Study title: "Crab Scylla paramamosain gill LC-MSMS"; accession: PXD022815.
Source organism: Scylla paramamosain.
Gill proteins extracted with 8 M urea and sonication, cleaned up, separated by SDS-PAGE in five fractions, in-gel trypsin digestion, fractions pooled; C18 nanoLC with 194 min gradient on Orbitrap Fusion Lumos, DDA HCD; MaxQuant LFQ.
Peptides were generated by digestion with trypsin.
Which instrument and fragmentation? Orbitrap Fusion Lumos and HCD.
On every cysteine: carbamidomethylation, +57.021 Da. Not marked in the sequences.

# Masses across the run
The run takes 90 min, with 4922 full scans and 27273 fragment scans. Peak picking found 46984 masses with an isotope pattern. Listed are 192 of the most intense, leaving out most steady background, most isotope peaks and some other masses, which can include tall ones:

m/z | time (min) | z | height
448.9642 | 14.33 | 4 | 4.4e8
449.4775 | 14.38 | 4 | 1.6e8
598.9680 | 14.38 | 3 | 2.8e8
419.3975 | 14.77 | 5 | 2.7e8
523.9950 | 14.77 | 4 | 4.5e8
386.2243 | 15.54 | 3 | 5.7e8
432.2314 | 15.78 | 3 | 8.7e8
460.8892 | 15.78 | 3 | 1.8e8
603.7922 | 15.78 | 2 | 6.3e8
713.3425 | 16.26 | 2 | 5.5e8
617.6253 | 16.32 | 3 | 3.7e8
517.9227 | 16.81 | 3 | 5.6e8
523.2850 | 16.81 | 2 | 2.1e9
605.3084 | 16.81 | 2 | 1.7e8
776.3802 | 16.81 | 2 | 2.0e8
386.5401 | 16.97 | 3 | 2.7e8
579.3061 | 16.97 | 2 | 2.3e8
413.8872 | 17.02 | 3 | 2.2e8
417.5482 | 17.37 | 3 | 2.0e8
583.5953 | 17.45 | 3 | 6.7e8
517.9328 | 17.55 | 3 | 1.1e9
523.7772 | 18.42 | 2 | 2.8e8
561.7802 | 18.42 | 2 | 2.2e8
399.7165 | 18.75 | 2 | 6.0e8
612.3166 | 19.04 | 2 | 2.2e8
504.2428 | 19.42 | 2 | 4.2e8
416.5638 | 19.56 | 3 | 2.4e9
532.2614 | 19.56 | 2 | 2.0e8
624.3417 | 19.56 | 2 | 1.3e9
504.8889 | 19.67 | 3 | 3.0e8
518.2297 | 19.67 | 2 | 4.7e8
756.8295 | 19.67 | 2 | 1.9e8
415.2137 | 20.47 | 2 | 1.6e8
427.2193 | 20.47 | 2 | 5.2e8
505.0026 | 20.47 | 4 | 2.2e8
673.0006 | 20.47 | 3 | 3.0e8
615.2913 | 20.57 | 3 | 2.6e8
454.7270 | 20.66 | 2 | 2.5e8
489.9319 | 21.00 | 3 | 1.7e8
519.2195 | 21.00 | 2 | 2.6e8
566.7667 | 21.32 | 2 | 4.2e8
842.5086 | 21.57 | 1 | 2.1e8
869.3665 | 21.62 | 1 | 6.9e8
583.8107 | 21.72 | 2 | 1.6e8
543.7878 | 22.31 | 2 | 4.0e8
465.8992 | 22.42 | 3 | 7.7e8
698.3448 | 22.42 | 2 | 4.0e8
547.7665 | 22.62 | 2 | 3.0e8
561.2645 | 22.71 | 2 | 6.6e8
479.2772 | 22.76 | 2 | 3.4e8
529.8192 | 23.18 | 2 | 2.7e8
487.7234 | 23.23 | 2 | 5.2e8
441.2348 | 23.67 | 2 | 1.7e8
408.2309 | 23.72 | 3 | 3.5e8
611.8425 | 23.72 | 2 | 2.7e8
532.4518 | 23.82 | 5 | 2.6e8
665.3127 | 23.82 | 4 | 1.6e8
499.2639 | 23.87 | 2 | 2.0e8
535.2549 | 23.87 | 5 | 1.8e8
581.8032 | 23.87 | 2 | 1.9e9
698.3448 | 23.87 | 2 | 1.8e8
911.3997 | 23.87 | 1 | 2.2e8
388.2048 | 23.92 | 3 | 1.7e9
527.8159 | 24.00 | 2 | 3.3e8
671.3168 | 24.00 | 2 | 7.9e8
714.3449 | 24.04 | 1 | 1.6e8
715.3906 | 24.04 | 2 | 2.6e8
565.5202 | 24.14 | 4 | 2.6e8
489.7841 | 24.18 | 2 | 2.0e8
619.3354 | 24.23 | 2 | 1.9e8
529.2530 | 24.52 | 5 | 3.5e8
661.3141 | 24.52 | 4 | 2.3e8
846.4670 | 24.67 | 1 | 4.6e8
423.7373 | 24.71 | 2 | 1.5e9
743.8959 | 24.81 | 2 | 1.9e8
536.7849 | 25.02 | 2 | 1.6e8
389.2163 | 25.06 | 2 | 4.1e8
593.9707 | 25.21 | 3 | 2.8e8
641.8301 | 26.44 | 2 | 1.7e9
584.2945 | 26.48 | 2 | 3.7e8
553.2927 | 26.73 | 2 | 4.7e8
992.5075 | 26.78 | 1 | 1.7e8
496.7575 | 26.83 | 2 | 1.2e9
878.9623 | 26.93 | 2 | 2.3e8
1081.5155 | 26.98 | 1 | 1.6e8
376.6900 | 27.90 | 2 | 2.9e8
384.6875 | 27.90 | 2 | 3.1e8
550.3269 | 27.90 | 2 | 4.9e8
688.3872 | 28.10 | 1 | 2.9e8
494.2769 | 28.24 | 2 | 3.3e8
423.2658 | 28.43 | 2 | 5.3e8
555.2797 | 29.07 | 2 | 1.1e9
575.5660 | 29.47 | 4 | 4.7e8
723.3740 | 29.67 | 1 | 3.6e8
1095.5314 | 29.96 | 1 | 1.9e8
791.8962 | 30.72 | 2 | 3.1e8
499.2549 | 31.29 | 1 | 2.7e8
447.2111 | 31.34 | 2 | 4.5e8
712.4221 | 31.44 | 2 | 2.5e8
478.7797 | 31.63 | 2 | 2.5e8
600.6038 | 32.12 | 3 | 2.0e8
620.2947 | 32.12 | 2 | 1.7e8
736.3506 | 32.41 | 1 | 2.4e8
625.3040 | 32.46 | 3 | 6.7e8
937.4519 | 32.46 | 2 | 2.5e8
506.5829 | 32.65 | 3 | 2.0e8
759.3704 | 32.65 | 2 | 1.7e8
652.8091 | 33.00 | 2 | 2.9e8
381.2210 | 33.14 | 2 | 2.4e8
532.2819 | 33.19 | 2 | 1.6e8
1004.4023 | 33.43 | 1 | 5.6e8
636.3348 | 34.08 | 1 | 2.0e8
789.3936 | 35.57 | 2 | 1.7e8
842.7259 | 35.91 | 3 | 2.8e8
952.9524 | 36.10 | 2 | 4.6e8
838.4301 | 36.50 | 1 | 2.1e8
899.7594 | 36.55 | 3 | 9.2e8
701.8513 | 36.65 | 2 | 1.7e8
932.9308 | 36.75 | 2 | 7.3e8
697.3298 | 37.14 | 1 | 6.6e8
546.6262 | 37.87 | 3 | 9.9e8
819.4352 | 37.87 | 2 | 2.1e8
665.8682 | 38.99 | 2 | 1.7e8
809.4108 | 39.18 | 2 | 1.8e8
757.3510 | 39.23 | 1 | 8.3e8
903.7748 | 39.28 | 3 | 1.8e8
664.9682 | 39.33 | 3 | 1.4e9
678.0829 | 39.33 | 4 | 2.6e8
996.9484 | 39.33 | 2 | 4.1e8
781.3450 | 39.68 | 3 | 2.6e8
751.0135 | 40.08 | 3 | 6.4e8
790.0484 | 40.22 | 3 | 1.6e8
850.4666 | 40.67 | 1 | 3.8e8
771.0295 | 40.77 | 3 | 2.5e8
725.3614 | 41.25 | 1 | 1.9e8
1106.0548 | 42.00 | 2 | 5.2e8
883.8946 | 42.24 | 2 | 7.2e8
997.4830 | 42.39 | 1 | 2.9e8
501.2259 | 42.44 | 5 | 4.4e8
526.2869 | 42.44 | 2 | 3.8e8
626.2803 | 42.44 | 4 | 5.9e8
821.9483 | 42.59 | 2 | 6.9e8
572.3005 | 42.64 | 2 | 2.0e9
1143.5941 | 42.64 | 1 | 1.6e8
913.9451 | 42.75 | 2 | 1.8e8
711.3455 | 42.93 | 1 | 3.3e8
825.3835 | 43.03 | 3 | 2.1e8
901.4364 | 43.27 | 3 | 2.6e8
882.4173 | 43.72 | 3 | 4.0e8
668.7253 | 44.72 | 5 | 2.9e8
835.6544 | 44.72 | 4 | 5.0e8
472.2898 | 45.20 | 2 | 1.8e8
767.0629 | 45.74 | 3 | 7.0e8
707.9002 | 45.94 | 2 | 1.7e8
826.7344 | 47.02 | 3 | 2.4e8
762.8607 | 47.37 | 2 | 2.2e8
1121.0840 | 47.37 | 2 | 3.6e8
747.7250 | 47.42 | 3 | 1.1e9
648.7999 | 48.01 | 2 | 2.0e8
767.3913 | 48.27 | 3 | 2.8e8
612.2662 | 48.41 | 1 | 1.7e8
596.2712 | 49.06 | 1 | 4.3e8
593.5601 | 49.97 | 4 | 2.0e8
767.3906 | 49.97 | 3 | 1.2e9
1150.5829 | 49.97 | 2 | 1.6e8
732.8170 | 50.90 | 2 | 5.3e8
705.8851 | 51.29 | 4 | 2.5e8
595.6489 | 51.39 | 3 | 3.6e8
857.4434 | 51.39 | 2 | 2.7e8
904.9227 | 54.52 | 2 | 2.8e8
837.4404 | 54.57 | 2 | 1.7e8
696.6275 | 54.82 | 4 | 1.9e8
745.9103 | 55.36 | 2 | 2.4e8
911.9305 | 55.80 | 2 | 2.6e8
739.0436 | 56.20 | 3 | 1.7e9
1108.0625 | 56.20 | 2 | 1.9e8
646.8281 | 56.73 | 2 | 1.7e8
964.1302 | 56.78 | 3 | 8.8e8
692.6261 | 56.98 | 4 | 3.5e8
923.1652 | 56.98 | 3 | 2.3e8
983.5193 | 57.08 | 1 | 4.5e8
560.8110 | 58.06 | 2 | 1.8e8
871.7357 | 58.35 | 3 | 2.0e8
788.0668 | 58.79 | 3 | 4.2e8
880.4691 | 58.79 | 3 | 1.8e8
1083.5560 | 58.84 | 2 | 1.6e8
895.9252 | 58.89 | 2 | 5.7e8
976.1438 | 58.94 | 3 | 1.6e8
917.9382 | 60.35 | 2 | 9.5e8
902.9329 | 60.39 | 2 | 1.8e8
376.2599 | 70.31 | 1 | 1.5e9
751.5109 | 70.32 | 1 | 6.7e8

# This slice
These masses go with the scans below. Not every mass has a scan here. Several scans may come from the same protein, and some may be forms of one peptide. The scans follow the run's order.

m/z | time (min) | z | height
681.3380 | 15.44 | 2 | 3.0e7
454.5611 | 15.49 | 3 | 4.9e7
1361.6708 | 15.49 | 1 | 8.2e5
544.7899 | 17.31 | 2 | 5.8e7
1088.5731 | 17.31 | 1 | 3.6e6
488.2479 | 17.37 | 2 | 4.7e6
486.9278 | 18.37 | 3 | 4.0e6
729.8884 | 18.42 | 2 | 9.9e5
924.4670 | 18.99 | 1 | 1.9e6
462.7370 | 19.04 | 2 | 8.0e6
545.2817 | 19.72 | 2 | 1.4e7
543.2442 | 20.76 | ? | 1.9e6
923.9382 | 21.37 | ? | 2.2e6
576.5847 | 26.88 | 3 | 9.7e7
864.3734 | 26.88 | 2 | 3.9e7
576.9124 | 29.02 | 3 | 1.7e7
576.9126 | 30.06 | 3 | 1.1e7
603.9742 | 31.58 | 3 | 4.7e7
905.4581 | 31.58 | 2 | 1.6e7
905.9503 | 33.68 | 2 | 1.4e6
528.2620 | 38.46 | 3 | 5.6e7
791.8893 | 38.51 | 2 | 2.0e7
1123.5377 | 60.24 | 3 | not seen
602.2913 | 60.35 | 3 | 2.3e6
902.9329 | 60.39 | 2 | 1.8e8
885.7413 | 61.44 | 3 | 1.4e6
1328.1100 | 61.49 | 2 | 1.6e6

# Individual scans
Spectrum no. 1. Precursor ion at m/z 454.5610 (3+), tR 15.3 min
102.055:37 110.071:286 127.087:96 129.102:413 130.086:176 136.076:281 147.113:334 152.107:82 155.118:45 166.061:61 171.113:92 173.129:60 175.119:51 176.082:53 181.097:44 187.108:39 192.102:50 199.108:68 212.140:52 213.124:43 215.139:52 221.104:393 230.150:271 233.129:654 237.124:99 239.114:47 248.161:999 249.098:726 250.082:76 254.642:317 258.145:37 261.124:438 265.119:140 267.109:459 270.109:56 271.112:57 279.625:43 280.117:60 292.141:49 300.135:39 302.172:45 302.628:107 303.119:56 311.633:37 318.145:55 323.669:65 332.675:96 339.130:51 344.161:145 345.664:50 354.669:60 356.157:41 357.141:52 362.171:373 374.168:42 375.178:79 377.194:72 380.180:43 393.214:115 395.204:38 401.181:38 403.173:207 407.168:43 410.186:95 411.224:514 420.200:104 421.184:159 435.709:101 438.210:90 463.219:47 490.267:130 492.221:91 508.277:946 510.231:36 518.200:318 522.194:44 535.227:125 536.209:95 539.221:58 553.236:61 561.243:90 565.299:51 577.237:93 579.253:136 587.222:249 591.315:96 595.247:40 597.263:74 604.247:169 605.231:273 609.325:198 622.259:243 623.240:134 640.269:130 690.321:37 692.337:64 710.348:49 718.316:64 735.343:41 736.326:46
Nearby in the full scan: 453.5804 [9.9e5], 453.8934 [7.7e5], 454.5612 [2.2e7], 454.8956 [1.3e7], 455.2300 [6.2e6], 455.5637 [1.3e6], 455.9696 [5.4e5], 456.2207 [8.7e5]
Candidate sequences:
* EHK[Carbamyl]DSLTPYTK - 90%
Peak assignments: a1 (102.055), Imm-H (110.071), y1-H2O (129.102), y1-NH3 (130.086), Imm-Y (136.076), y1 (147.113), internal TP-CO (171.113), internal TP-H2O (181.097), internal TP (199.108), internal LT (215.139), y2-H2O (230.150), internal PY-CO (233.129), internal YT-CO (237.124), a2 (239.114), y2 (248.161), b2-H2O (249.098), y4^2 (254.642), internal PY (261.124), internal YT (265.119), b2 (267.109), internal SLT (302.172), b5-H2O^2 (311.633), internal TPY-H2O (344.161), internal K[Carbamyl]DS-H2O (356.157), internal TPY (362.171), internal K[Carbamyl]DS (374.168), y3-H2O (393.214), y3 (411.224), b3-H2O (420.200), b3-NH3 (421.184), b3 (438.210), internal TPYT (463.219), y4-H2O (490.267), y4 (508.277), b4-H2O (535.227), b4-NH3 (536.209), b4 (553.236), y5-H2O (591.315), y5 (609.325), b5-H2O (622.259), b5-NH3 (623.240), b5 (640.269), b6-H2O (735.343), b6-NH3 (736.326)

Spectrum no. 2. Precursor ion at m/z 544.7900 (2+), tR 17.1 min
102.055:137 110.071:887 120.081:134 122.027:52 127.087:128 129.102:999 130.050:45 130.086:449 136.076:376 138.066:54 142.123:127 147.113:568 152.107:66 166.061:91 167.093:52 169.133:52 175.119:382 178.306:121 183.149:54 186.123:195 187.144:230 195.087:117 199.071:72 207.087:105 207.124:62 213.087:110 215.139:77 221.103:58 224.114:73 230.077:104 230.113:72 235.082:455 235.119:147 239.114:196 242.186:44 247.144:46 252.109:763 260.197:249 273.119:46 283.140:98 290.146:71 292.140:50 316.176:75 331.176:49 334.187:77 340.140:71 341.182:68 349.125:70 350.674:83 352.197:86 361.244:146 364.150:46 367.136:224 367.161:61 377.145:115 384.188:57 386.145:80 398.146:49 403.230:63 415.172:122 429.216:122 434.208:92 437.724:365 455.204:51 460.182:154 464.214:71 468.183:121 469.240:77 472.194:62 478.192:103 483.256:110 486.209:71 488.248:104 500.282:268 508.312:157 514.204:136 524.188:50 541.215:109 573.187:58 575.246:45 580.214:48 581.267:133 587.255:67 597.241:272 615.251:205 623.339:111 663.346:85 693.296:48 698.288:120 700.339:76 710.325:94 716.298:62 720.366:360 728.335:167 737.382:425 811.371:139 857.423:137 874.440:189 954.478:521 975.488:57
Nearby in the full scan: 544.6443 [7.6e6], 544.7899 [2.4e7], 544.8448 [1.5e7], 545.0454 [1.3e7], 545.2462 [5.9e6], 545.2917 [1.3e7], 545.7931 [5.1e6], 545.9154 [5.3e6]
Candidate sequences:
* LTHNDFTLK - 99%
Peak assignments: Imm-H (110.071), Imm-F (120.081), y1-H2O (129.102), y1-NH3 (130.086), y1 (147.113), a2 (187.144), b2 (215.139), y2-H2O (242.186), y2 (260.197), b3-H2O (334.187), b3 (352.197), y3 (361.244), internal DFT (364.150), internal HND (367.136), internal NDF (377.145), y7^2 (437.724), internal THND (468.183), internal NDFT (478.192), y8^2 (488.248), y4 (508.312), internal HNDF (514.204), b5 (581.267), y5 (623.339), a6 (700.339), b6-H2O (710.325), b6 (728.335), y6 (737.382), b7-H2O (811.371), y7 (874.440), y8 (975.488)

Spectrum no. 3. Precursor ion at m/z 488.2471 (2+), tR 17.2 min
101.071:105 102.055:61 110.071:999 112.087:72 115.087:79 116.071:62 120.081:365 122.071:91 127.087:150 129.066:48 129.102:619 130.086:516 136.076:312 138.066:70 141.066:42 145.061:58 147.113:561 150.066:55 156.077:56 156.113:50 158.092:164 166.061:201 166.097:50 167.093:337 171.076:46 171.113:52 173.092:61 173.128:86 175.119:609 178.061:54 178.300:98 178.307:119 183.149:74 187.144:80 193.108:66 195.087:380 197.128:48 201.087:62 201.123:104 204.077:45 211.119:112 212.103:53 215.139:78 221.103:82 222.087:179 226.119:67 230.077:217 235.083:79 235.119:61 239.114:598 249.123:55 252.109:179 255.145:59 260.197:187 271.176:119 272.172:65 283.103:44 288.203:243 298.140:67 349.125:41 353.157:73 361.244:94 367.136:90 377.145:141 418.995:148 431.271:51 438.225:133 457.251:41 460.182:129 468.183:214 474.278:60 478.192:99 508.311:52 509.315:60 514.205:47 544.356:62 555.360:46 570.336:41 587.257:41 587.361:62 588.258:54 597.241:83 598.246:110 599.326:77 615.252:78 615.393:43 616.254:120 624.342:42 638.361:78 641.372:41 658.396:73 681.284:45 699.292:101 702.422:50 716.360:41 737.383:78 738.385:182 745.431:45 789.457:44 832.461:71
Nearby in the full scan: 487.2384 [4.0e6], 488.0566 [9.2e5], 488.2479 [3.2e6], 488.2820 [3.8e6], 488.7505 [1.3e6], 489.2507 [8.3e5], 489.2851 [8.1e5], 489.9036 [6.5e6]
Relative to scan 2, this peptide measures about 113.09 Da lighter. Recurring here: scan 2's y1, y2, y3, y4 and y6. Shifted by that mass: that scan's b3 to 239.114 (b2 here), b5 to 468.183 (b4 here), b6 to 615.252 (b5 here).
Candidate sequences:
* THNDFTLK - 99%
Peak assignments: Imm-H (110.071), Imm-F (120.081), y1-H2O (129.102), y1-NH3 (130.086), y1 (147.113), a2 (211.119), b2-H2O (221.103), b2 (239.114), y2 (260.197), b3 (353.157), y3 (361.244), internal HND (367.136), internal NDF (377.145), b4 (468.183), internal NDFT (478.192), y4 (508.311), internal HNDF (514.205), a5 (587.257), b5-H2O (597.241), b5 (615.252), y6 (737.383)

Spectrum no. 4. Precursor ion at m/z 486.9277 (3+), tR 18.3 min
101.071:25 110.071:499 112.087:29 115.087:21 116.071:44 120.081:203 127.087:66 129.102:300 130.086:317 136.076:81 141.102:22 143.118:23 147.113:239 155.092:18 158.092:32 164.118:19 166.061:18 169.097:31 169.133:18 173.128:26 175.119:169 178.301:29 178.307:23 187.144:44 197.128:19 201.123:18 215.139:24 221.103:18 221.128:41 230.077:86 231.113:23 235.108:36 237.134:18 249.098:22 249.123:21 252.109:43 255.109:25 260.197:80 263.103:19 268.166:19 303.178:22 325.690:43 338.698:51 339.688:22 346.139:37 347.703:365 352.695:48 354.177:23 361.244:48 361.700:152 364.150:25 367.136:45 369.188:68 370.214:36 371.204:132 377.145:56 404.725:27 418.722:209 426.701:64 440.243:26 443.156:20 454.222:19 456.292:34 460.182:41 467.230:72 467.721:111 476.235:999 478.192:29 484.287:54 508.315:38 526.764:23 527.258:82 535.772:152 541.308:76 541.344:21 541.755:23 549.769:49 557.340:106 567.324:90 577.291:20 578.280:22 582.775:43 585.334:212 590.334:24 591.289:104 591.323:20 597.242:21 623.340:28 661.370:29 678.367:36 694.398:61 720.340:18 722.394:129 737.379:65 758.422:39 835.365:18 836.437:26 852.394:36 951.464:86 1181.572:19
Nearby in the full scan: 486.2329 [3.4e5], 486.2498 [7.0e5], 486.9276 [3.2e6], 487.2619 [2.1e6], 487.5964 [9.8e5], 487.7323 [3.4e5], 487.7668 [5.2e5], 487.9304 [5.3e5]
Relative to scan 2, the neutral mass is about 370.20 Da heavier. The peaks in common include scan 2's y1, y2, y3, y4, y5 and y6. Moved by the same mass: scan 2's b2 to 585.334 (b5 here), b3 to 722.394 (b6 here), b5 to 951.464 (b8 here).
Candidate sequences:
* VDRLTHNDFTLK - 99%
Peak assignments: Imm-H (110.071), Imm-R-NH3 (112.087), Imm-F (120.081), y1-H2O (129.102), y1-NH3 (130.086), y1 (147.113), internal LT-CO (187.144), internal LT-H2O (197.128), internal LT (215.139), internal FT-CO (221.128), internal ND (230.077), internal FT-H2O (231.113), internal DF-CO (235.108), internal FT (249.123), internal HN (252.109), y2 (260.197), internal DF (263.103), internal DFT-H2O (346.139), b6-H2O^2 (352.695), b3-NH3 (354.177), y3 (361.244), b6^2 (361.700), internal DFT (364.150), internal HND (367.136), b3 (371.204), internal NDF (377.145), b7^2 (418.722), a4 (456.292), b8-H2O^2 (467.230), b8-NH3^2 (467.721), b8^2 (476.235), internal NDFT (478.192), b4 (484.287), y4 (508.315), b9^2 (549.769), a5 (557.340), b5-H2O (567.324), b5 (585.334), b10-H2O^2 (591.289), y5 (623.340), a6 (694.398), b6 (722.394), y6 (737.379), b7 (836.437), b8 (951.464), b10-H2O (1181.572)

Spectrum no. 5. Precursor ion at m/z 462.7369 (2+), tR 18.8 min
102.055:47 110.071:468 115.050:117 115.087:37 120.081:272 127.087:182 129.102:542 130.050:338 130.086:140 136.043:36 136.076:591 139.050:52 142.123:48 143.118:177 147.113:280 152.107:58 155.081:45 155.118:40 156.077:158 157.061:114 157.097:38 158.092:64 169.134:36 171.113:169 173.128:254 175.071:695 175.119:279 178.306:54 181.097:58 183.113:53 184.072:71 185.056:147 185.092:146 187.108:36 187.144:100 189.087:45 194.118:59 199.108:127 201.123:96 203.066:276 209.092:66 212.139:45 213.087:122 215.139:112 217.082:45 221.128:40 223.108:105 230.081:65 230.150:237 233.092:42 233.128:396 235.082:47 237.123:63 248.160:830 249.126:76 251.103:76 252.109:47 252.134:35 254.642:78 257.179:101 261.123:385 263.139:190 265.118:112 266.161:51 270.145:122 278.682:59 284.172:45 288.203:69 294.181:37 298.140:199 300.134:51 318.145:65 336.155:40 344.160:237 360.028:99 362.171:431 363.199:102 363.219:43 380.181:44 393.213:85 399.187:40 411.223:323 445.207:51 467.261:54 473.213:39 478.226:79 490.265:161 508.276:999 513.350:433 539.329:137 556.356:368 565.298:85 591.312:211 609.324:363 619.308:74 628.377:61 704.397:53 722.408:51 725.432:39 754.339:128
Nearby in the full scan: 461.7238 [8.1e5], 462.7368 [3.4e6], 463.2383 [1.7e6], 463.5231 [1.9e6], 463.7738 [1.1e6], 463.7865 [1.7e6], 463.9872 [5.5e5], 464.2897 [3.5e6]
Against scan 1, the neutral mass is about 437.20 Da lighter. The peaks in common include that scan's y1, y2, y3, y4, y4^2 and y5. Moved by the same mass: that scan's b5 to 203.066 (b2 here).
Candidate sequences:
* DSLTPYTK - 99%
Peak assignments: y1-H2O (129.102), y1-NH3 (130.086), Imm-Y (136.076), y1 (147.113), a2 (175.071), b2-H2O (185.056), b2 (203.066), y2-H2O (230.150), y2 (248.160), y4^2 (254.642), b3-H2O (298.140), internal TPY-H2O (344.160), internal TPY (362.171), y3-H2O (393.213), b4-H2O (399.187), y3 (411.223), y4-H2O (490.265), y4 (508.276), y5-H2O (591.312), y5 (609.324), y6-H2O (704.397), y6 (722.408)

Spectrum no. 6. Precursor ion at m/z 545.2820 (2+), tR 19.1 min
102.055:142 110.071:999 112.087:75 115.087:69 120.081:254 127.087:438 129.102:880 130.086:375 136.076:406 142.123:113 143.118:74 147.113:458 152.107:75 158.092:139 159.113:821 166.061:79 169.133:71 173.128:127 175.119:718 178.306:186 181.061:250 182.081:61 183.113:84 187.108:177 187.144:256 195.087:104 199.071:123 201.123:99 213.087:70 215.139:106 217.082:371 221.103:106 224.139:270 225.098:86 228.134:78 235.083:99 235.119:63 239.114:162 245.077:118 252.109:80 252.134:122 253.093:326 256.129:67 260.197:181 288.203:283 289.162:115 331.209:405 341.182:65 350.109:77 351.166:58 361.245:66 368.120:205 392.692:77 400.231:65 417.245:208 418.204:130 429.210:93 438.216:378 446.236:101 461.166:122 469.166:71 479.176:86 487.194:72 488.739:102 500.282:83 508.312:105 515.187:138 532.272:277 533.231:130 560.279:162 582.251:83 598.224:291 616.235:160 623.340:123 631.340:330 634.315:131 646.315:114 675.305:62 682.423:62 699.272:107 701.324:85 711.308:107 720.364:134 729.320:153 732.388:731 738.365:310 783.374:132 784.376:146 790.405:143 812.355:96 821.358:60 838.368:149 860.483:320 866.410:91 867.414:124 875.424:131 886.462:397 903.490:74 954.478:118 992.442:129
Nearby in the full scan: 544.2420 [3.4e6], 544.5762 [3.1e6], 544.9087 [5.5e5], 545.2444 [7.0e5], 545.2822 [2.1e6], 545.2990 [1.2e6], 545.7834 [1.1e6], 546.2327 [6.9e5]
Against scan 2, this peptide measures about 0.98 Da heavier. The peaks in common include scan 2's b2, y1, y2, y3, y4 and y5. Shifted by that mass, divided by the ion's charge: that scan's b5 to 582.251, b6 to 729.320, y6 to 738.365, y7 to 875.424, y7^2 to 438.216.
Candidate sequences:
* LTHN[Deamidated]DFTLK - 99%
Peak assignments: Imm-H (110.071), Imm-F (120.081), y1-H2O (129.102), y1-NH3 (130.086), y1 (147.113), a2 (187.144), b2 (215.139), y2 (260.197), y3 (361.245), internal HN[Deamidated]D (368.120), y7-H2O^2 (429.210), y7^2 (438.216), internal THN[Deamidated]D (469.166), internal N[Deamidated]DFT (479.176), y8^2 (488.739), y4 (508.312), internal HN[Deamidated]DF (515.187), b5 (582.251), y5 (623.340), a6 (701.324), b6-H2O (711.308), b6 (729.320), y6 (738.365), b7-H2O (812.355), y7 (875.424)

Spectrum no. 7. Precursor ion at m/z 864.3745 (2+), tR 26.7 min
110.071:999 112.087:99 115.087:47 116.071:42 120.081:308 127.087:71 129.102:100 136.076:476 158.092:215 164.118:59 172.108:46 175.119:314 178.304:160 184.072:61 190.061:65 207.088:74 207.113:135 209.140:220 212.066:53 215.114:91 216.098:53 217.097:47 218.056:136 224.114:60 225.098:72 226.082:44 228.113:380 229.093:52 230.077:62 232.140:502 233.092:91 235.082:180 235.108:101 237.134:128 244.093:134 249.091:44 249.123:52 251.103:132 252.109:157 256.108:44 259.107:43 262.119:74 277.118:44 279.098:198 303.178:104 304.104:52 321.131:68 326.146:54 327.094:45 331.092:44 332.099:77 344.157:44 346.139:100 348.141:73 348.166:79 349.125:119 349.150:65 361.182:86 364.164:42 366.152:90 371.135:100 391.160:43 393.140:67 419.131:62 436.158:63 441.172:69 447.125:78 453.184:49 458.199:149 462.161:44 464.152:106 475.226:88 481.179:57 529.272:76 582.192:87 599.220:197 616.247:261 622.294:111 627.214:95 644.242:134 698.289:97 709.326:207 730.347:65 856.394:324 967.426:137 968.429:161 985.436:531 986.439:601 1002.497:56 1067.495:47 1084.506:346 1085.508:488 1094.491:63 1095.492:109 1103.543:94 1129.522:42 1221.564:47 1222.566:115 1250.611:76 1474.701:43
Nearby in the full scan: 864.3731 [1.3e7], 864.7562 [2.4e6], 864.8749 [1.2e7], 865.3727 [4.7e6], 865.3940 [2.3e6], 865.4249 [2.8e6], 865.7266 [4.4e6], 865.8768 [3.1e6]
Candidate sequences:
* YDNNHVEFSFNEGR - 99%
Peak assignments: Imm-H (110.071), Imm-R-NH3 (112.087), Imm-F (120.081), Imm-Y (136.076), y1-NH3 (158.092), y1 (175.119), internal FS-CO (207.113), internal HV-CO (209.140), y2-NH3 (215.114), internal NE-CO (216.098), internal FS-H2O (217.097), internal NH-CO (224.114), internal NE-H2O (226.082), internal NN (229.093), internal DN (230.077), y2 (232.140), internal FS (235.108), internal HV (237.134), internal NE (244.093), internal EF-CO (249.123), a2 (251.103), internal NH (252.109), internal EF-H2O (259.107), internal FN (262.119), internal EF (277.118), b2 (279.098), y3-NH3 (344.157), internal SFN (349.150), y3 (361.182), internal NNH (366.152), internal FNE (391.160), b3 (393.140), y4-NH3 (458.199), y4 (475.226), internal DNNH (481.179), a5 (616.247), y5 (622.294), b5-NH3 (627.214), b5 (644.242), y6 (709.326), y7 (856.394), y8-H2O (967.426), y8-H2O iso1 (968.429), y8 (985.436), y8 iso1 (986.439), y9 (1084.506), y10 (1221.564)

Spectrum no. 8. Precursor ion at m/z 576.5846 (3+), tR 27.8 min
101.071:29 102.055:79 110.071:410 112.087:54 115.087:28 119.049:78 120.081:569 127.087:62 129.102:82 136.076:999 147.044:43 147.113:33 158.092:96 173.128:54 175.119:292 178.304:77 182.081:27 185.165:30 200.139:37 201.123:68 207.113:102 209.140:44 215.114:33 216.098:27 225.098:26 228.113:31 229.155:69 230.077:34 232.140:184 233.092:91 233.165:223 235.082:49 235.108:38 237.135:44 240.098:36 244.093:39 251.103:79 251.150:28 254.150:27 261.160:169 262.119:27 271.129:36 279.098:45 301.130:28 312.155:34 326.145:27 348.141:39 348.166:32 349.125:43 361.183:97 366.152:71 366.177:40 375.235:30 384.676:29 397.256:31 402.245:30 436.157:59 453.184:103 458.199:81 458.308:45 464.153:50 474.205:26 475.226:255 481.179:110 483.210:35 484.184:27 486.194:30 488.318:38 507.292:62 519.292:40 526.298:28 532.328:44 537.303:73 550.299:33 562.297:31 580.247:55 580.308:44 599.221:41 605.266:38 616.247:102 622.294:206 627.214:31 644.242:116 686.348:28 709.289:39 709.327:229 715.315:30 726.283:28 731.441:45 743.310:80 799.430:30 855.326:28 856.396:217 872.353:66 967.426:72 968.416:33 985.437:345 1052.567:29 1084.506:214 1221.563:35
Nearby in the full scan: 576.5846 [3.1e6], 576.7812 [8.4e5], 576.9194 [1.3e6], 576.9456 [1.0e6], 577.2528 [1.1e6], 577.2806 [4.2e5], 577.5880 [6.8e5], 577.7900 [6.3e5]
Same neutral mass as scan 7, in a different charge state. Shared peaks include scan 7's y3, y4, y5, y6, y7, y8, y9 and y10.
Candidate sequences:
* YDNNHVEFSFNEGR - 99%
Peak assignments: Imm-E (102.055), Imm-H (110.071), Imm-R-NH3 (112.087), Imm-F (120.081), Imm-Y (136.076), y1-NH3 (158.092), y1 (175.119), internal FS-CO (207.113), internal HV-CO (209.140), y2-NH3 (215.114), internal NE-CO (216.098), internal DN (230.077), y2 (232.140), internal FS (235.108), internal HV (237.135), internal NE (244.093), a2 (251.103), internal FN (262.119), b2 (279.098), internal HVE-H2O (348.166), y3 (361.183), internal NNH (366.152), internal HVE (366.177), y4-NH3 (458.199), y4 (475.226), internal DNNH (481.179), y5-NH3 (605.266), a5 (616.247), y5 (622.294), b5-NH3 (627.214), b5 (644.242), y6 (709.327), a6 (715.315), b6-NH3 (726.283), b6 (743.310), b7-NH3 (855.326), y7 (856.396), b7 (872.353), y8-H2O (967.426), y8-NH3 (968.416), y8 (985.437), y9 (1084.506), y10 (1221.563)

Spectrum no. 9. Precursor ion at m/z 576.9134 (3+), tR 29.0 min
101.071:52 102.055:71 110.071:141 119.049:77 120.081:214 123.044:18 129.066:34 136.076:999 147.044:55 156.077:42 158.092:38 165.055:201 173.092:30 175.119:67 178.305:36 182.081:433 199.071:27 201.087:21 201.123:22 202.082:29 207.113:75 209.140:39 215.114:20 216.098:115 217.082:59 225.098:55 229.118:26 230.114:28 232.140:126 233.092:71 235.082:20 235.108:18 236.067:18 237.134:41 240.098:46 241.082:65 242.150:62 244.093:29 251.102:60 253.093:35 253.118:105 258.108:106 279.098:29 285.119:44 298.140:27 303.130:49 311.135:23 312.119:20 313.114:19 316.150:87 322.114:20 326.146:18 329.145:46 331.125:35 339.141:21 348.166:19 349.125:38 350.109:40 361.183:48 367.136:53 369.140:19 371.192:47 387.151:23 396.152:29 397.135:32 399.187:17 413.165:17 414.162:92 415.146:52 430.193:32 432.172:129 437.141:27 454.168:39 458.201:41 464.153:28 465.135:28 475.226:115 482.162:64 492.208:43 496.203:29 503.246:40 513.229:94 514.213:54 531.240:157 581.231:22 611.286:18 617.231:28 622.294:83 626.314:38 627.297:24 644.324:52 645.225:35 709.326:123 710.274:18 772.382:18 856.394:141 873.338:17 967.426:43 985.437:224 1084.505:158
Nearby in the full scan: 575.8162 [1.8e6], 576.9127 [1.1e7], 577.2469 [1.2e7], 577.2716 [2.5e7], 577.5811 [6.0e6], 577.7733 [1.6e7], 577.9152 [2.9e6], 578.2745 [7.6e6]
Against scan 7, this peptide measures about 0.98 Da heavier. The peaks in common include scan 7's y2, y3, y4, y5, y6, y7, y8 and y9. Moved by the same mass: that scan's b5 to 645.225.
Candidate sequences:
* YDN[Deamidated]NHVEFSFNEGR - 50%
* YDNN[Deamidated]HVEFSFNEGR - 45%
The fragments leave the site open.
Peak assignments (best match): Imm-E (102.055), Imm-H (110.071), Imm-F (120.081), Imm-Y (136.076), y1-NH3 (158.092), y1 (175.119), internal VE-CO (201.123), internal FS-CO (207.113), internal HV-CO (209.140), y2-NH3 (215.114), internal NE-CO (216.098), internal VE (229.118), y2 (232.140), internal FS (235.108), internal HV (237.134), internal NE (244.093), a2 (251.102), b2 (279.098), y3 (361.183), internal N[Deamidated]NH (367.136), y4-NH3 (458.201), y4 (475.226), internal DN[Deamidated]NH (482.162), y10^2 (611.286), a5 (617.231), y5 (622.294), b5 (645.225), y6 (709.326), y7 (856.394), b7 (873.338), y8-H2O (967.426), y8 (985.437), y9 (1084.505)

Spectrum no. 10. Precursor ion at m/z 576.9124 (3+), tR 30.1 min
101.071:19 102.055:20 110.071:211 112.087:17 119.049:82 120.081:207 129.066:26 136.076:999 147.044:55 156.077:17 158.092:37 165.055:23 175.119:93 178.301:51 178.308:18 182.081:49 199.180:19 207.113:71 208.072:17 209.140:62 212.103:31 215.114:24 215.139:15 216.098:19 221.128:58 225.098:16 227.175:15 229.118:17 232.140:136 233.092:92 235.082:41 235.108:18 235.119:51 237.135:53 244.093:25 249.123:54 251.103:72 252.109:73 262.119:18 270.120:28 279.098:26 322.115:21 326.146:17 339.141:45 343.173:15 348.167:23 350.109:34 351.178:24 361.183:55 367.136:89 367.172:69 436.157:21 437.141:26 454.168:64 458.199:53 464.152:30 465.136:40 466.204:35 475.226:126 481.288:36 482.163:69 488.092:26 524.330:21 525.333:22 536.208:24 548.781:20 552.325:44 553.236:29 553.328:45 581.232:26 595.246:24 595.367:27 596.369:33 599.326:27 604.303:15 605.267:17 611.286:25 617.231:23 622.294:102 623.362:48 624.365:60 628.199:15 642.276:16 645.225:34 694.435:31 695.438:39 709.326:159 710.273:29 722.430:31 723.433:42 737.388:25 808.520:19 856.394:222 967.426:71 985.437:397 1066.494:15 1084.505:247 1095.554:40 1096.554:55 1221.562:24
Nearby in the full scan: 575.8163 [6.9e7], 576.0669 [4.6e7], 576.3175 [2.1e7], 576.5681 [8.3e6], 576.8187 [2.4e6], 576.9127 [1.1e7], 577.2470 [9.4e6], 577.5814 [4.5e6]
Against scan 7, the neutral mass is about 0.98 Da heavier. The peaks in common include that scan's y3, y4, y5, y6, y7, y8, y9 and y10. Shifted by that mass: scan 7's b5 to 645.225.
Candidate sequences:
* YDN[Deamidated]NHVEFSFNEGR - 70%
* YDNN[Deamidated]HVEFSFNEGR - 25%
The fragments leave the site open.
Peak assignments (best match): Imm-E (102.055), Imm-H (110.071), Imm-R-NH3 (112.087), Imm-F (120.081), Imm-Y (136.076), y1-NH3 (158.092), y1 (175.119), internal FS-CO (207.113), internal HV-CO (209.140), y2-NH3 (215.114), internal NE-CO (216.098), internal VE (229.118), y2 (232.140), internal FS (235.108), internal HV (237.135), internal NE (244.093), a2 (251.103), internal NH (252.109), internal FN (262.119), b2 (279.098), y3-H2O (343.173), internal NHV (351.178), y3 (361.183), internal N[Deamidated]NH (367.136), y4-NH3 (458.199), internal N[Deamidated]NHV (466.204), y4 (475.226), internal DN[Deamidated]NH (482.163), y5-NH3 (605.267), y10^2 (611.286), a5 (617.231), y5 (622.294), b5-NH3 (628.199), b5 (645.225), y6 (709.326), y7 (856.394), y8-H2O (967.426), y8 (985.437), y9-H2O (1066.494), y9 (1084.505), y10 (1221.562)

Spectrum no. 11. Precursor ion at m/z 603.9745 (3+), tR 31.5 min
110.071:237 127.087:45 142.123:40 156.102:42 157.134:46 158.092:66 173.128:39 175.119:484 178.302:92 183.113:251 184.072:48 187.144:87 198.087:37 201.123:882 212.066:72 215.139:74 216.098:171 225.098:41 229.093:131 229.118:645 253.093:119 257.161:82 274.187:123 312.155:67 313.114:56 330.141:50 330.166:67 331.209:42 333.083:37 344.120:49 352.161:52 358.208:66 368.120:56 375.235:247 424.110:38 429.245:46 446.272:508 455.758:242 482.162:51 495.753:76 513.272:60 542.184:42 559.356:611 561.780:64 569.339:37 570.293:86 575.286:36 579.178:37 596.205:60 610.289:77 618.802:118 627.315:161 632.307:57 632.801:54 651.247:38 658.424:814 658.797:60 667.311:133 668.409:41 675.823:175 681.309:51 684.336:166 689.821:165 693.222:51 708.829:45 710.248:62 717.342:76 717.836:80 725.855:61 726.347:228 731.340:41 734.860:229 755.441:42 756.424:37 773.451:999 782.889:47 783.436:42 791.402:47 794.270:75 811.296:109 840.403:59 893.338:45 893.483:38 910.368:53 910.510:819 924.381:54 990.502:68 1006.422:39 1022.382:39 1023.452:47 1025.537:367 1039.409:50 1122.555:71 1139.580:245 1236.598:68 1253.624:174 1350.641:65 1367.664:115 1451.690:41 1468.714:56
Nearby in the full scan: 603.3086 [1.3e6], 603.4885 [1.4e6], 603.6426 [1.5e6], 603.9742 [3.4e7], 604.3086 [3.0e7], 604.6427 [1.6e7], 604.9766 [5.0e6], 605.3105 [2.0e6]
Candidate sequences:
* IDITNNNDHDVLATVR - 99%
Peak assignments: Imm-H (110.071), y1-NH3 (158.092), y1 (175.119), internal IT-CO (187.144), internal TN-H2O (198.087), a2 (201.123), internal IT (215.139), internal TN (216.098), internal DH-CO (225.098), internal NN (229.093), b2 (229.118), internal DH (253.093), y2-NH3 (257.161), y2 (274.187), internal DIT-H2O (312.155), internal TNN (330.141), internal DIT (330.166), internal NND (344.120), internal HDV (352.161), y3-NH3 (358.208), internal DHD (368.120), y3 (375.235), y4-NH3 (429.245), y4 (446.272), y8^2 (455.758), internal NDHD (482.162), y9^2 (513.272), y5 (559.356), y10-NH3^2 (561.780), y10^2 (570.293), y11-NH3^2 (618.802), y11^2 (627.315), y6 (658.424), y12-NH3^2 (675.823), y12^2 (684.336), y13-H2O^2 (725.855), y13-NH3^2 (726.347), y13^2 (734.860), y7-H2O (755.441), y7-NH3 (756.424), y7 (773.451), y14-NH3^2 (782.889), y14^2 (791.402), y15-NH3^2 (840.403), y8-NH3 (893.483), y8 (910.510), y9 (1025.537), y10-NH3 (1122.555), y10 (1139.580), y11-NH3 (1236.598), y11 (1253.624), y12-NH3 (1350.641), y12 (1367.664), y13-NH3 (1451.690), y13 (1468.714)

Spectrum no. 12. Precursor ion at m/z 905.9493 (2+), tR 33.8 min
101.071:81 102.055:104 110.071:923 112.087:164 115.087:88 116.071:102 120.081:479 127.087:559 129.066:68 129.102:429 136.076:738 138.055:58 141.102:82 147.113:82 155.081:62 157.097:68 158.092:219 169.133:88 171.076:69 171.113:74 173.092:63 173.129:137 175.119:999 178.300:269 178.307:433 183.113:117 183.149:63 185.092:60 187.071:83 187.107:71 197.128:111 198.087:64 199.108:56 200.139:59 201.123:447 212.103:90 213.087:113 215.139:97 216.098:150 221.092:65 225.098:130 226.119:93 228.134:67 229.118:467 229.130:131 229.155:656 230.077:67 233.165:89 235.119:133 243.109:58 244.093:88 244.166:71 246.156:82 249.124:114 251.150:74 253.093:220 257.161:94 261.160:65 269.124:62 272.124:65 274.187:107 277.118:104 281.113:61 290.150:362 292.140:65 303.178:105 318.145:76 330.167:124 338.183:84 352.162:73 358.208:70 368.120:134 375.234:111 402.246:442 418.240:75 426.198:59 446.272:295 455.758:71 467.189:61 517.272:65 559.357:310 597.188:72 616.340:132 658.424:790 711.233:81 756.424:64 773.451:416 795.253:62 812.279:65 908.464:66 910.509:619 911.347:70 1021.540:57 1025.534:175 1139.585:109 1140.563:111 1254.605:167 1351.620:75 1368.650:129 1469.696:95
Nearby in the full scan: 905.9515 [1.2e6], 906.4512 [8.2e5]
Against scan 11, the neutral mass is about 0.98 Da heavier. The peaks in common include scan 11's y3, y4, y5, y6, y7, y8, y8^2 and y9. Shifted by that mass: that scan's y10 to 1140.563, y11 to 1254.605, y12 to 1368.650, y13 to 1469.696.
Candidate sequences:
* IDITNNN[Deamidated]DHDVLATVR - 85%
* IDITNN[Deamidated]NDHDVLATVR - 10%
The fragments leave the site open.
Peak assignments (best match): Imm-H (110.071), Imm-R-NH3 (112.087), y1-NH3 (158.092), y1 (175.119), a2 (201.123), b2 (229.118), y2-NH3 (257.161), y2 (274.187), internal DIT (330.167), internal HDV (352.162), y3-NH3 (358.208), internal N[Deamidated]DH (368.120), y3 (375.234), y4 (446.272), y8^2 (455.758), internal DHDV (467.189), y5 (559.357), y6 (658.424), y7-NH3 (756.424), y7 (773.451), y8 (910.509), y9 (1025.534), y10 (1140.563), y11 (1254.605), y12-NH3 (1351.620), y12 (1368.650), y13 (1469.696)

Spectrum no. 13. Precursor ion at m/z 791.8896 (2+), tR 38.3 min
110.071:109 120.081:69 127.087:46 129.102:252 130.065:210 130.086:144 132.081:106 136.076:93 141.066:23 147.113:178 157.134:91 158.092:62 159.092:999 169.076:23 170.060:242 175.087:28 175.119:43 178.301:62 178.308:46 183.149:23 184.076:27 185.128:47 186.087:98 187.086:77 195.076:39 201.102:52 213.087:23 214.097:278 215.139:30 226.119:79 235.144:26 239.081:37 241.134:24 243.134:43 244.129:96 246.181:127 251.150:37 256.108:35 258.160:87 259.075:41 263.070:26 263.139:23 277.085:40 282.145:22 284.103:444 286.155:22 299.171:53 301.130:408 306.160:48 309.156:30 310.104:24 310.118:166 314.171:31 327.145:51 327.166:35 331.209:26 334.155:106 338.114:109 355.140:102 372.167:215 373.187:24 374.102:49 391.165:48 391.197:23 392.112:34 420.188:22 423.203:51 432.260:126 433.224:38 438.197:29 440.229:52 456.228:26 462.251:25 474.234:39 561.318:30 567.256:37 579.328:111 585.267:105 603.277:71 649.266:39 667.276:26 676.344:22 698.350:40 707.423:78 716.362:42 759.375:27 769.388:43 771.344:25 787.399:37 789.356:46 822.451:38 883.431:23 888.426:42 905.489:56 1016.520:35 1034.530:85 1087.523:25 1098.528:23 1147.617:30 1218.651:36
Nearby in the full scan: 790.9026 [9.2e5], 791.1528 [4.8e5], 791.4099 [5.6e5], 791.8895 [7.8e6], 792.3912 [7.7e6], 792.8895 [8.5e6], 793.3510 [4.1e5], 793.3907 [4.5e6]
Candidate sequences:
* WNAIEM[Oxidation]DKFWVK - 99%
Peak assignments: Imm-F (120.081), y1-H2O (129.102), y1-NH3 (130.086), y1 (147.113), Imm-W (159.092), y2 (246.181), b2-NH3 (284.103), internal NAI (299.171), b2 (301.130), internal AIE (314.171), b3-NH3 (355.140), b3 (372.167), internal EM[Oxidation]D-H2O (374.102), internal M[Oxidation]DK (391.165), internal DKF (391.197), internal EM[Oxidation]D (392.112), y3 (432.260), internal FWV (433.224), internal KFW (462.251), y4-H2O (561.318), b9-H2O^2 (567.256), y4 (579.328), y5 (707.423), y6 (822.451), y7-CH4SO (905.489), y8-CH4SO (1034.530), b9-CH4SO (1087.523), y8 (1098.528), y9-CH4SO (1147.617), y10-CH4SO (1218.651)

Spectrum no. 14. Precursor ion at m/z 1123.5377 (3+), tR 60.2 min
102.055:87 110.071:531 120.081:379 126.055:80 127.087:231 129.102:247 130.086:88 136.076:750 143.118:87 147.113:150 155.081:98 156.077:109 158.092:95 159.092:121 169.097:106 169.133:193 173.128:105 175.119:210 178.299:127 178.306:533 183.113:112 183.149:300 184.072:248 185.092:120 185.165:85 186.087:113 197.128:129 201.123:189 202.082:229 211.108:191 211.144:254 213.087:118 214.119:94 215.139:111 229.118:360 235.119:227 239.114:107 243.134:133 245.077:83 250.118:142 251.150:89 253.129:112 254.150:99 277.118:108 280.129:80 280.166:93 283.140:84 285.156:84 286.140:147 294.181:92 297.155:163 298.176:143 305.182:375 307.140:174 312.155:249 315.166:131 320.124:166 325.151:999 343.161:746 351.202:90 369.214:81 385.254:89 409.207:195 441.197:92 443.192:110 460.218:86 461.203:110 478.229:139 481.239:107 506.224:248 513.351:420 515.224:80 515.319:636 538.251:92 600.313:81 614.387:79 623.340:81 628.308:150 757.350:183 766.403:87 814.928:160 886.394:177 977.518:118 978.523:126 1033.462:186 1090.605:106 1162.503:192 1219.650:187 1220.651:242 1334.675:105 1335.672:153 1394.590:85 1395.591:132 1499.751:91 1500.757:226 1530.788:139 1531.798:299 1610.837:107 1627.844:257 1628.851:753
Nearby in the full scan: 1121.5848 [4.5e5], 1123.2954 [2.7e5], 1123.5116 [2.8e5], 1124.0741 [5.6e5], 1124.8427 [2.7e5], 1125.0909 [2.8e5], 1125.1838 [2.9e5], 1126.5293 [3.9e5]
Candidate sequences:
* LETHFEEFEYSLVNAVDDTTEVADVPISAK - 90%
Peak assignments: Imm-E (102.055), Imm-H (110.071), Imm-F (120.081), y1-H2O (129.102), y1-NH3 (130.086), Imm-Y (136.076), y1 (147.113), y2-NH3 (201.123), a2 (215.139), b2 (243.134), internal PIS-H2O (280.166), internal VNA (285.156), internal AVD (286.140), internal PIS (298.176), y3 (305.182), internal DVP (312.155), internal PISA (369.214), b4 (481.239), internal ETHF (515.224), y5 (515.319), a5 (600.313), y6 (614.387), b5 (628.308), b6 (757.350), b7 (886.394), b8 (1033.462), b9 (1162.503), b11-H2O (1394.590), b11-H2O iso1 (1395.591)

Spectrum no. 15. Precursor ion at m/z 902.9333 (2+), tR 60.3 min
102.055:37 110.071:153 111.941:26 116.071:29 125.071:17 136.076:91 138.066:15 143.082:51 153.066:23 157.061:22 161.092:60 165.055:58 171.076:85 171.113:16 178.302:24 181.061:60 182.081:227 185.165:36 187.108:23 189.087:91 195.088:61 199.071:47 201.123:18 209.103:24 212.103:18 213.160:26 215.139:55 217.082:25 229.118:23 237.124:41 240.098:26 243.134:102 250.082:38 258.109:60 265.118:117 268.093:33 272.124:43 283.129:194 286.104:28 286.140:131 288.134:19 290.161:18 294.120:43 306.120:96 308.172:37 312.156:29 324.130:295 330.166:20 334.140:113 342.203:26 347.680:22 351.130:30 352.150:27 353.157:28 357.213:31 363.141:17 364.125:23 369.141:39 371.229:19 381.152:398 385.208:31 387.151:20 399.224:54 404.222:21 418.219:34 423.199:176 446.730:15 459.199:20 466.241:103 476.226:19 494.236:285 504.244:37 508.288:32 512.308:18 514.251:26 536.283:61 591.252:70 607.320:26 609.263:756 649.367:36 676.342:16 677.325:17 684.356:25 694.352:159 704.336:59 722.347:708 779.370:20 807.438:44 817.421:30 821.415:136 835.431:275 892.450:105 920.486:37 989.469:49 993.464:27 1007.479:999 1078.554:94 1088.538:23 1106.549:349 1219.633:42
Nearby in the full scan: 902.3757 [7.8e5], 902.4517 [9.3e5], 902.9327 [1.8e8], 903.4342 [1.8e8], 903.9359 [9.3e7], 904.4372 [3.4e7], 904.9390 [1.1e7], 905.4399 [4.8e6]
Candidate sequences:
* DAHGIDILGDVIESSTY - 99%
Peak assignments: Imm-E (102.055), Imm-H (110.071), Imm-Y (136.076), internal ST-CO (161.092), internal ST-H2O (171.076), internal GI (171.113), y1 (182.081), internal VI-CO (185.165), internal ST (189.087), internal HG (195.088), internal ES-H2O (199.071), internal ID-CO (201.123), internal AH (209.103), internal VI (213.160), internal IE-CO (215.139), internal ES (217.082), internal ID (229.118), internal IE (243.134), y2-H2O (265.118), internal GDV (272.124), y2 (283.129), internal GID (286.140), b3-H2O (306.120), internal HGI (308.172), internal IES-H2O (312.156), b3 (324.130), internal IES (330.166), internal IDI (342.203), y3-H2O (352.150), a4 (353.157), b4-H2O (363.141), b4 (381.152), internal LGDV (385.208), internal GIDI (399.224), b8^2 (418.219), internal HGID (423.199), b9^2 (446.730), a5 (466.241), b5-H2O (476.226), b5 (494.236), b10^2 (504.244), b6-H2O (591.252), b6 (609.263), a7 (694.352), b7-H2O (704.336), b7 (722.347), a8 (807.438), b8-H2O (817.421), b8 (835.431), b9 (892.450), b10-H2O (989.469), b10 (1007.479), a11 (1078.554), b11-H2O (1088.538), b11 (1106.549), b12 (1219.633)

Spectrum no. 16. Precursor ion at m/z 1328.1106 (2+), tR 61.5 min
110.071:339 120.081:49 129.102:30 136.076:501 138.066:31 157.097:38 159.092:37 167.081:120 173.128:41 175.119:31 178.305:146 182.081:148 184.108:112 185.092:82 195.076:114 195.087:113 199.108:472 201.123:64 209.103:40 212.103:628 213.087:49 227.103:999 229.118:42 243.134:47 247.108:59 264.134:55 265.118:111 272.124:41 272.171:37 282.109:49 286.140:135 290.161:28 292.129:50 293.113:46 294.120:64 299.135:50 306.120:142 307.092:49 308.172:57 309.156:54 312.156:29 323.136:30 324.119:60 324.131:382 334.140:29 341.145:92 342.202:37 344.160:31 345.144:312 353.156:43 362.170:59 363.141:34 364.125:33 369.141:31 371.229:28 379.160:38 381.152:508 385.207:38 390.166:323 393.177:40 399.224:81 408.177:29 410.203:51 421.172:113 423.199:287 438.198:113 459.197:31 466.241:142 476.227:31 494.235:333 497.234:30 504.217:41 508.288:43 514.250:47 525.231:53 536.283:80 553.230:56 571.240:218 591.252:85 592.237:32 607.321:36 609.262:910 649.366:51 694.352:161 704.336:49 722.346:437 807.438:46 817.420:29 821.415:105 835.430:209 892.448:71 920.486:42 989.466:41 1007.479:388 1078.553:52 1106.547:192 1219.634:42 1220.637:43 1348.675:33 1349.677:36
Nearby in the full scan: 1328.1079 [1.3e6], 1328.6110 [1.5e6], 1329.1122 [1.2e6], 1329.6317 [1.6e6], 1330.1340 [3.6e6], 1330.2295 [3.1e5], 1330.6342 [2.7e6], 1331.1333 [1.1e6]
Compared with scan 15, this peptide measures about 850.35 Da heavier. Recurring here: that scan's b6, b7, b8, b9, b10, b11, b12 and y1.
Candidate sequences:
* DAHGIDILGDVIESSTYSPNPEYY - 99%
Peak assignments: Imm-H (110.071), Imm-Y (136.076), internal SP-CO (157.097), internal SP-H2O (167.081), y1 (182.081), internal PN-CO (184.108), internal SP (185.092), internal HG (195.087), internal PE-CO (199.108), internal ID-CO (201.123), internal AH (209.103), internal PN (212.103), internal PE (227.103), internal ID (229.118), internal IE (243.134), internal TY-H2O (247.108), internal TY (265.118), internal GDV (272.124), internal GID (286.140), internal EY (293.113), internal SPN (299.135), b3-H2O (306.120), internal HGI (308.172), internal PNP (309.156), internal NPE-H2O (323.136), b3 (324.131), internal NPE (341.145), internal IDI (342.202), y2 (345.144), a4 (353.156), b4-H2O (363.141), b4 (381.152), internal LGDV (385.207), internal PEY (390.166), internal GIDI (399.224), internal HGID (423.199), internal PNPE (438.198), a5 (466.241), b5-H2O (476.227), b5 (494.235), y4-H2O (553.230), y4 (571.240), b6-H2O (591.252), b6 (609.262), a7 (694.352), b7-H2O (704.336), b7 (722.346), a8 (807.438), b8-H2O (817.420), b8 (835.430), b9 (892.448), b10-H2O (989.466), b10 (1007.479), a11 (1078.553), b11 (1106.547), b12 (1219.634), b12 iso1 (1220.637), b13 (1348.675), b13 iso1 (1349.677)

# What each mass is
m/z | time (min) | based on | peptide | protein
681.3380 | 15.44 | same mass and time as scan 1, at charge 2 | EHK[Carbamyl]DSLTPYTK | Hemocyanin subunit 1 (A0A0U1ZVT9)
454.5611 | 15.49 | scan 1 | EHK[Carbamyl]DSLTPYTK | Hemocyanin subunit 1 (A0A0U1ZVT9)
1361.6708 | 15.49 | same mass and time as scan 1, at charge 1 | EHK[Carbamyl]DSLTPYTK | Hemocyanin subunit 1 (A0A0U1ZVT9)
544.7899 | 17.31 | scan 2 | LTHNDFTLK | Hemocyanin subunit 1 (A0A0U1ZVT9)
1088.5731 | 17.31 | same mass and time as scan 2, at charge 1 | LTHNDFTLK | Hemocyanin subunit 1 (A0A0U1ZVT9)
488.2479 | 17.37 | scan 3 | THNDFTLK | Hemocyanin subunit 1 (A0A0U1ZVT9)
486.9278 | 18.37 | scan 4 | VDRLTHNDFTLK | Hemocyanin subunit 1 (A0A0U1ZVT9)
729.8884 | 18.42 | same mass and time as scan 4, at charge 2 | VDRLTHNDFTLK | Hemocyanin subunit 1 (A0A0U1ZVT9)
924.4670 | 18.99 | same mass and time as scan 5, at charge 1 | DSLTPYTK | Hemocyanin subunit 1 (A0A0U1ZVT9)
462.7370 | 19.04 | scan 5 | DSLTPYTK | Hemocyanin subunit 1 (A0A0U1ZVT9)
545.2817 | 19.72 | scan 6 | LTHN[Deamidated]DFTLK | Hemocyanin subunit 1 (A0A0U1ZVT9)
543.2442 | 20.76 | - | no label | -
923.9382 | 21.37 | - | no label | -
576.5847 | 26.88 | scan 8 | YDNNHVEFSFNEGR | Hemocyanin subunit 1 (A0A0U1ZVT9)
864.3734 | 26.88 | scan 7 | YDNNHVEFSFNEGR | Hemocyanin subunit 1 (A0A0U1ZVT9)
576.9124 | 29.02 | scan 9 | YDN[Deamidated]NHVEFSFNEGR (site uncertain) | Hemocyanin subunit 1 (A0A0U1ZVT9)
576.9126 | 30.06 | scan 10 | YDN[Deamidated]NHVEFSFNEGR (site uncertain) | Hemocyanin subunit 1 (A0A0U1ZVT9)
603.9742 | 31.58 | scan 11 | IDITNNNDHDVLATVR | Hemocyanin subunit 1 (A0A0U1ZVT9)
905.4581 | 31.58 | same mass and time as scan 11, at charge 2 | IDITNNNDHDVLATVR | Hemocyanin subunit 1 (A0A0U1ZVT9)
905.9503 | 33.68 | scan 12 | IDITNNN[Deamidated]DHDVLATVR (site uncertain) | Hemocyanin subunit 1 (A0A0U1ZVT9)
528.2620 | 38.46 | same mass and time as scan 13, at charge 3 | WNAIEM[Oxidation]DKFWVK | Hemocyanin subunit 1 (A0A0U1ZVT9)
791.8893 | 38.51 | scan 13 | WNAIEM[Oxidation]DKFWVK | Hemocyanin subunit 1 (A0A0U1ZVT9)
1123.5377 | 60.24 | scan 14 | LETHFEEFEYSLVNAVDDTTEVADVPISAK | Hemocyanin subunit 1 (A0A0U1ZVT9)
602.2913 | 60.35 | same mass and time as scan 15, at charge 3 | DAHGIDILGDVIESSTY | Hemocyanin subunit 1 (A0A0U1ZVT9)
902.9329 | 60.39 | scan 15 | DAHGIDILGDVIESSTY | Hemocyanin subunit 1 (A0A0U1ZVT9)
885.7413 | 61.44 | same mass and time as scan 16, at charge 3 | DAHGIDILGDVIESSTYSPNPEYY | Hemocyanin subunit 1 (A0A0U1ZVT9)
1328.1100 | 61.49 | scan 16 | DAHGIDILGDVIESSTYSPNPEYY | Hemocyanin subunit 1 (A0A0U1ZVT9)

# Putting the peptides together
- Scans 1, 2, 3, 4, 5, 6, 7, 8, 9, 10, 11, 12, 13, 14, 15 and 16: 11 peptides of Hemocyanin subunit 1 (A0A0U1ZVT9). These scans cover residues 340-363, 416-426, 445-502 and 509-534 of its 676 residues.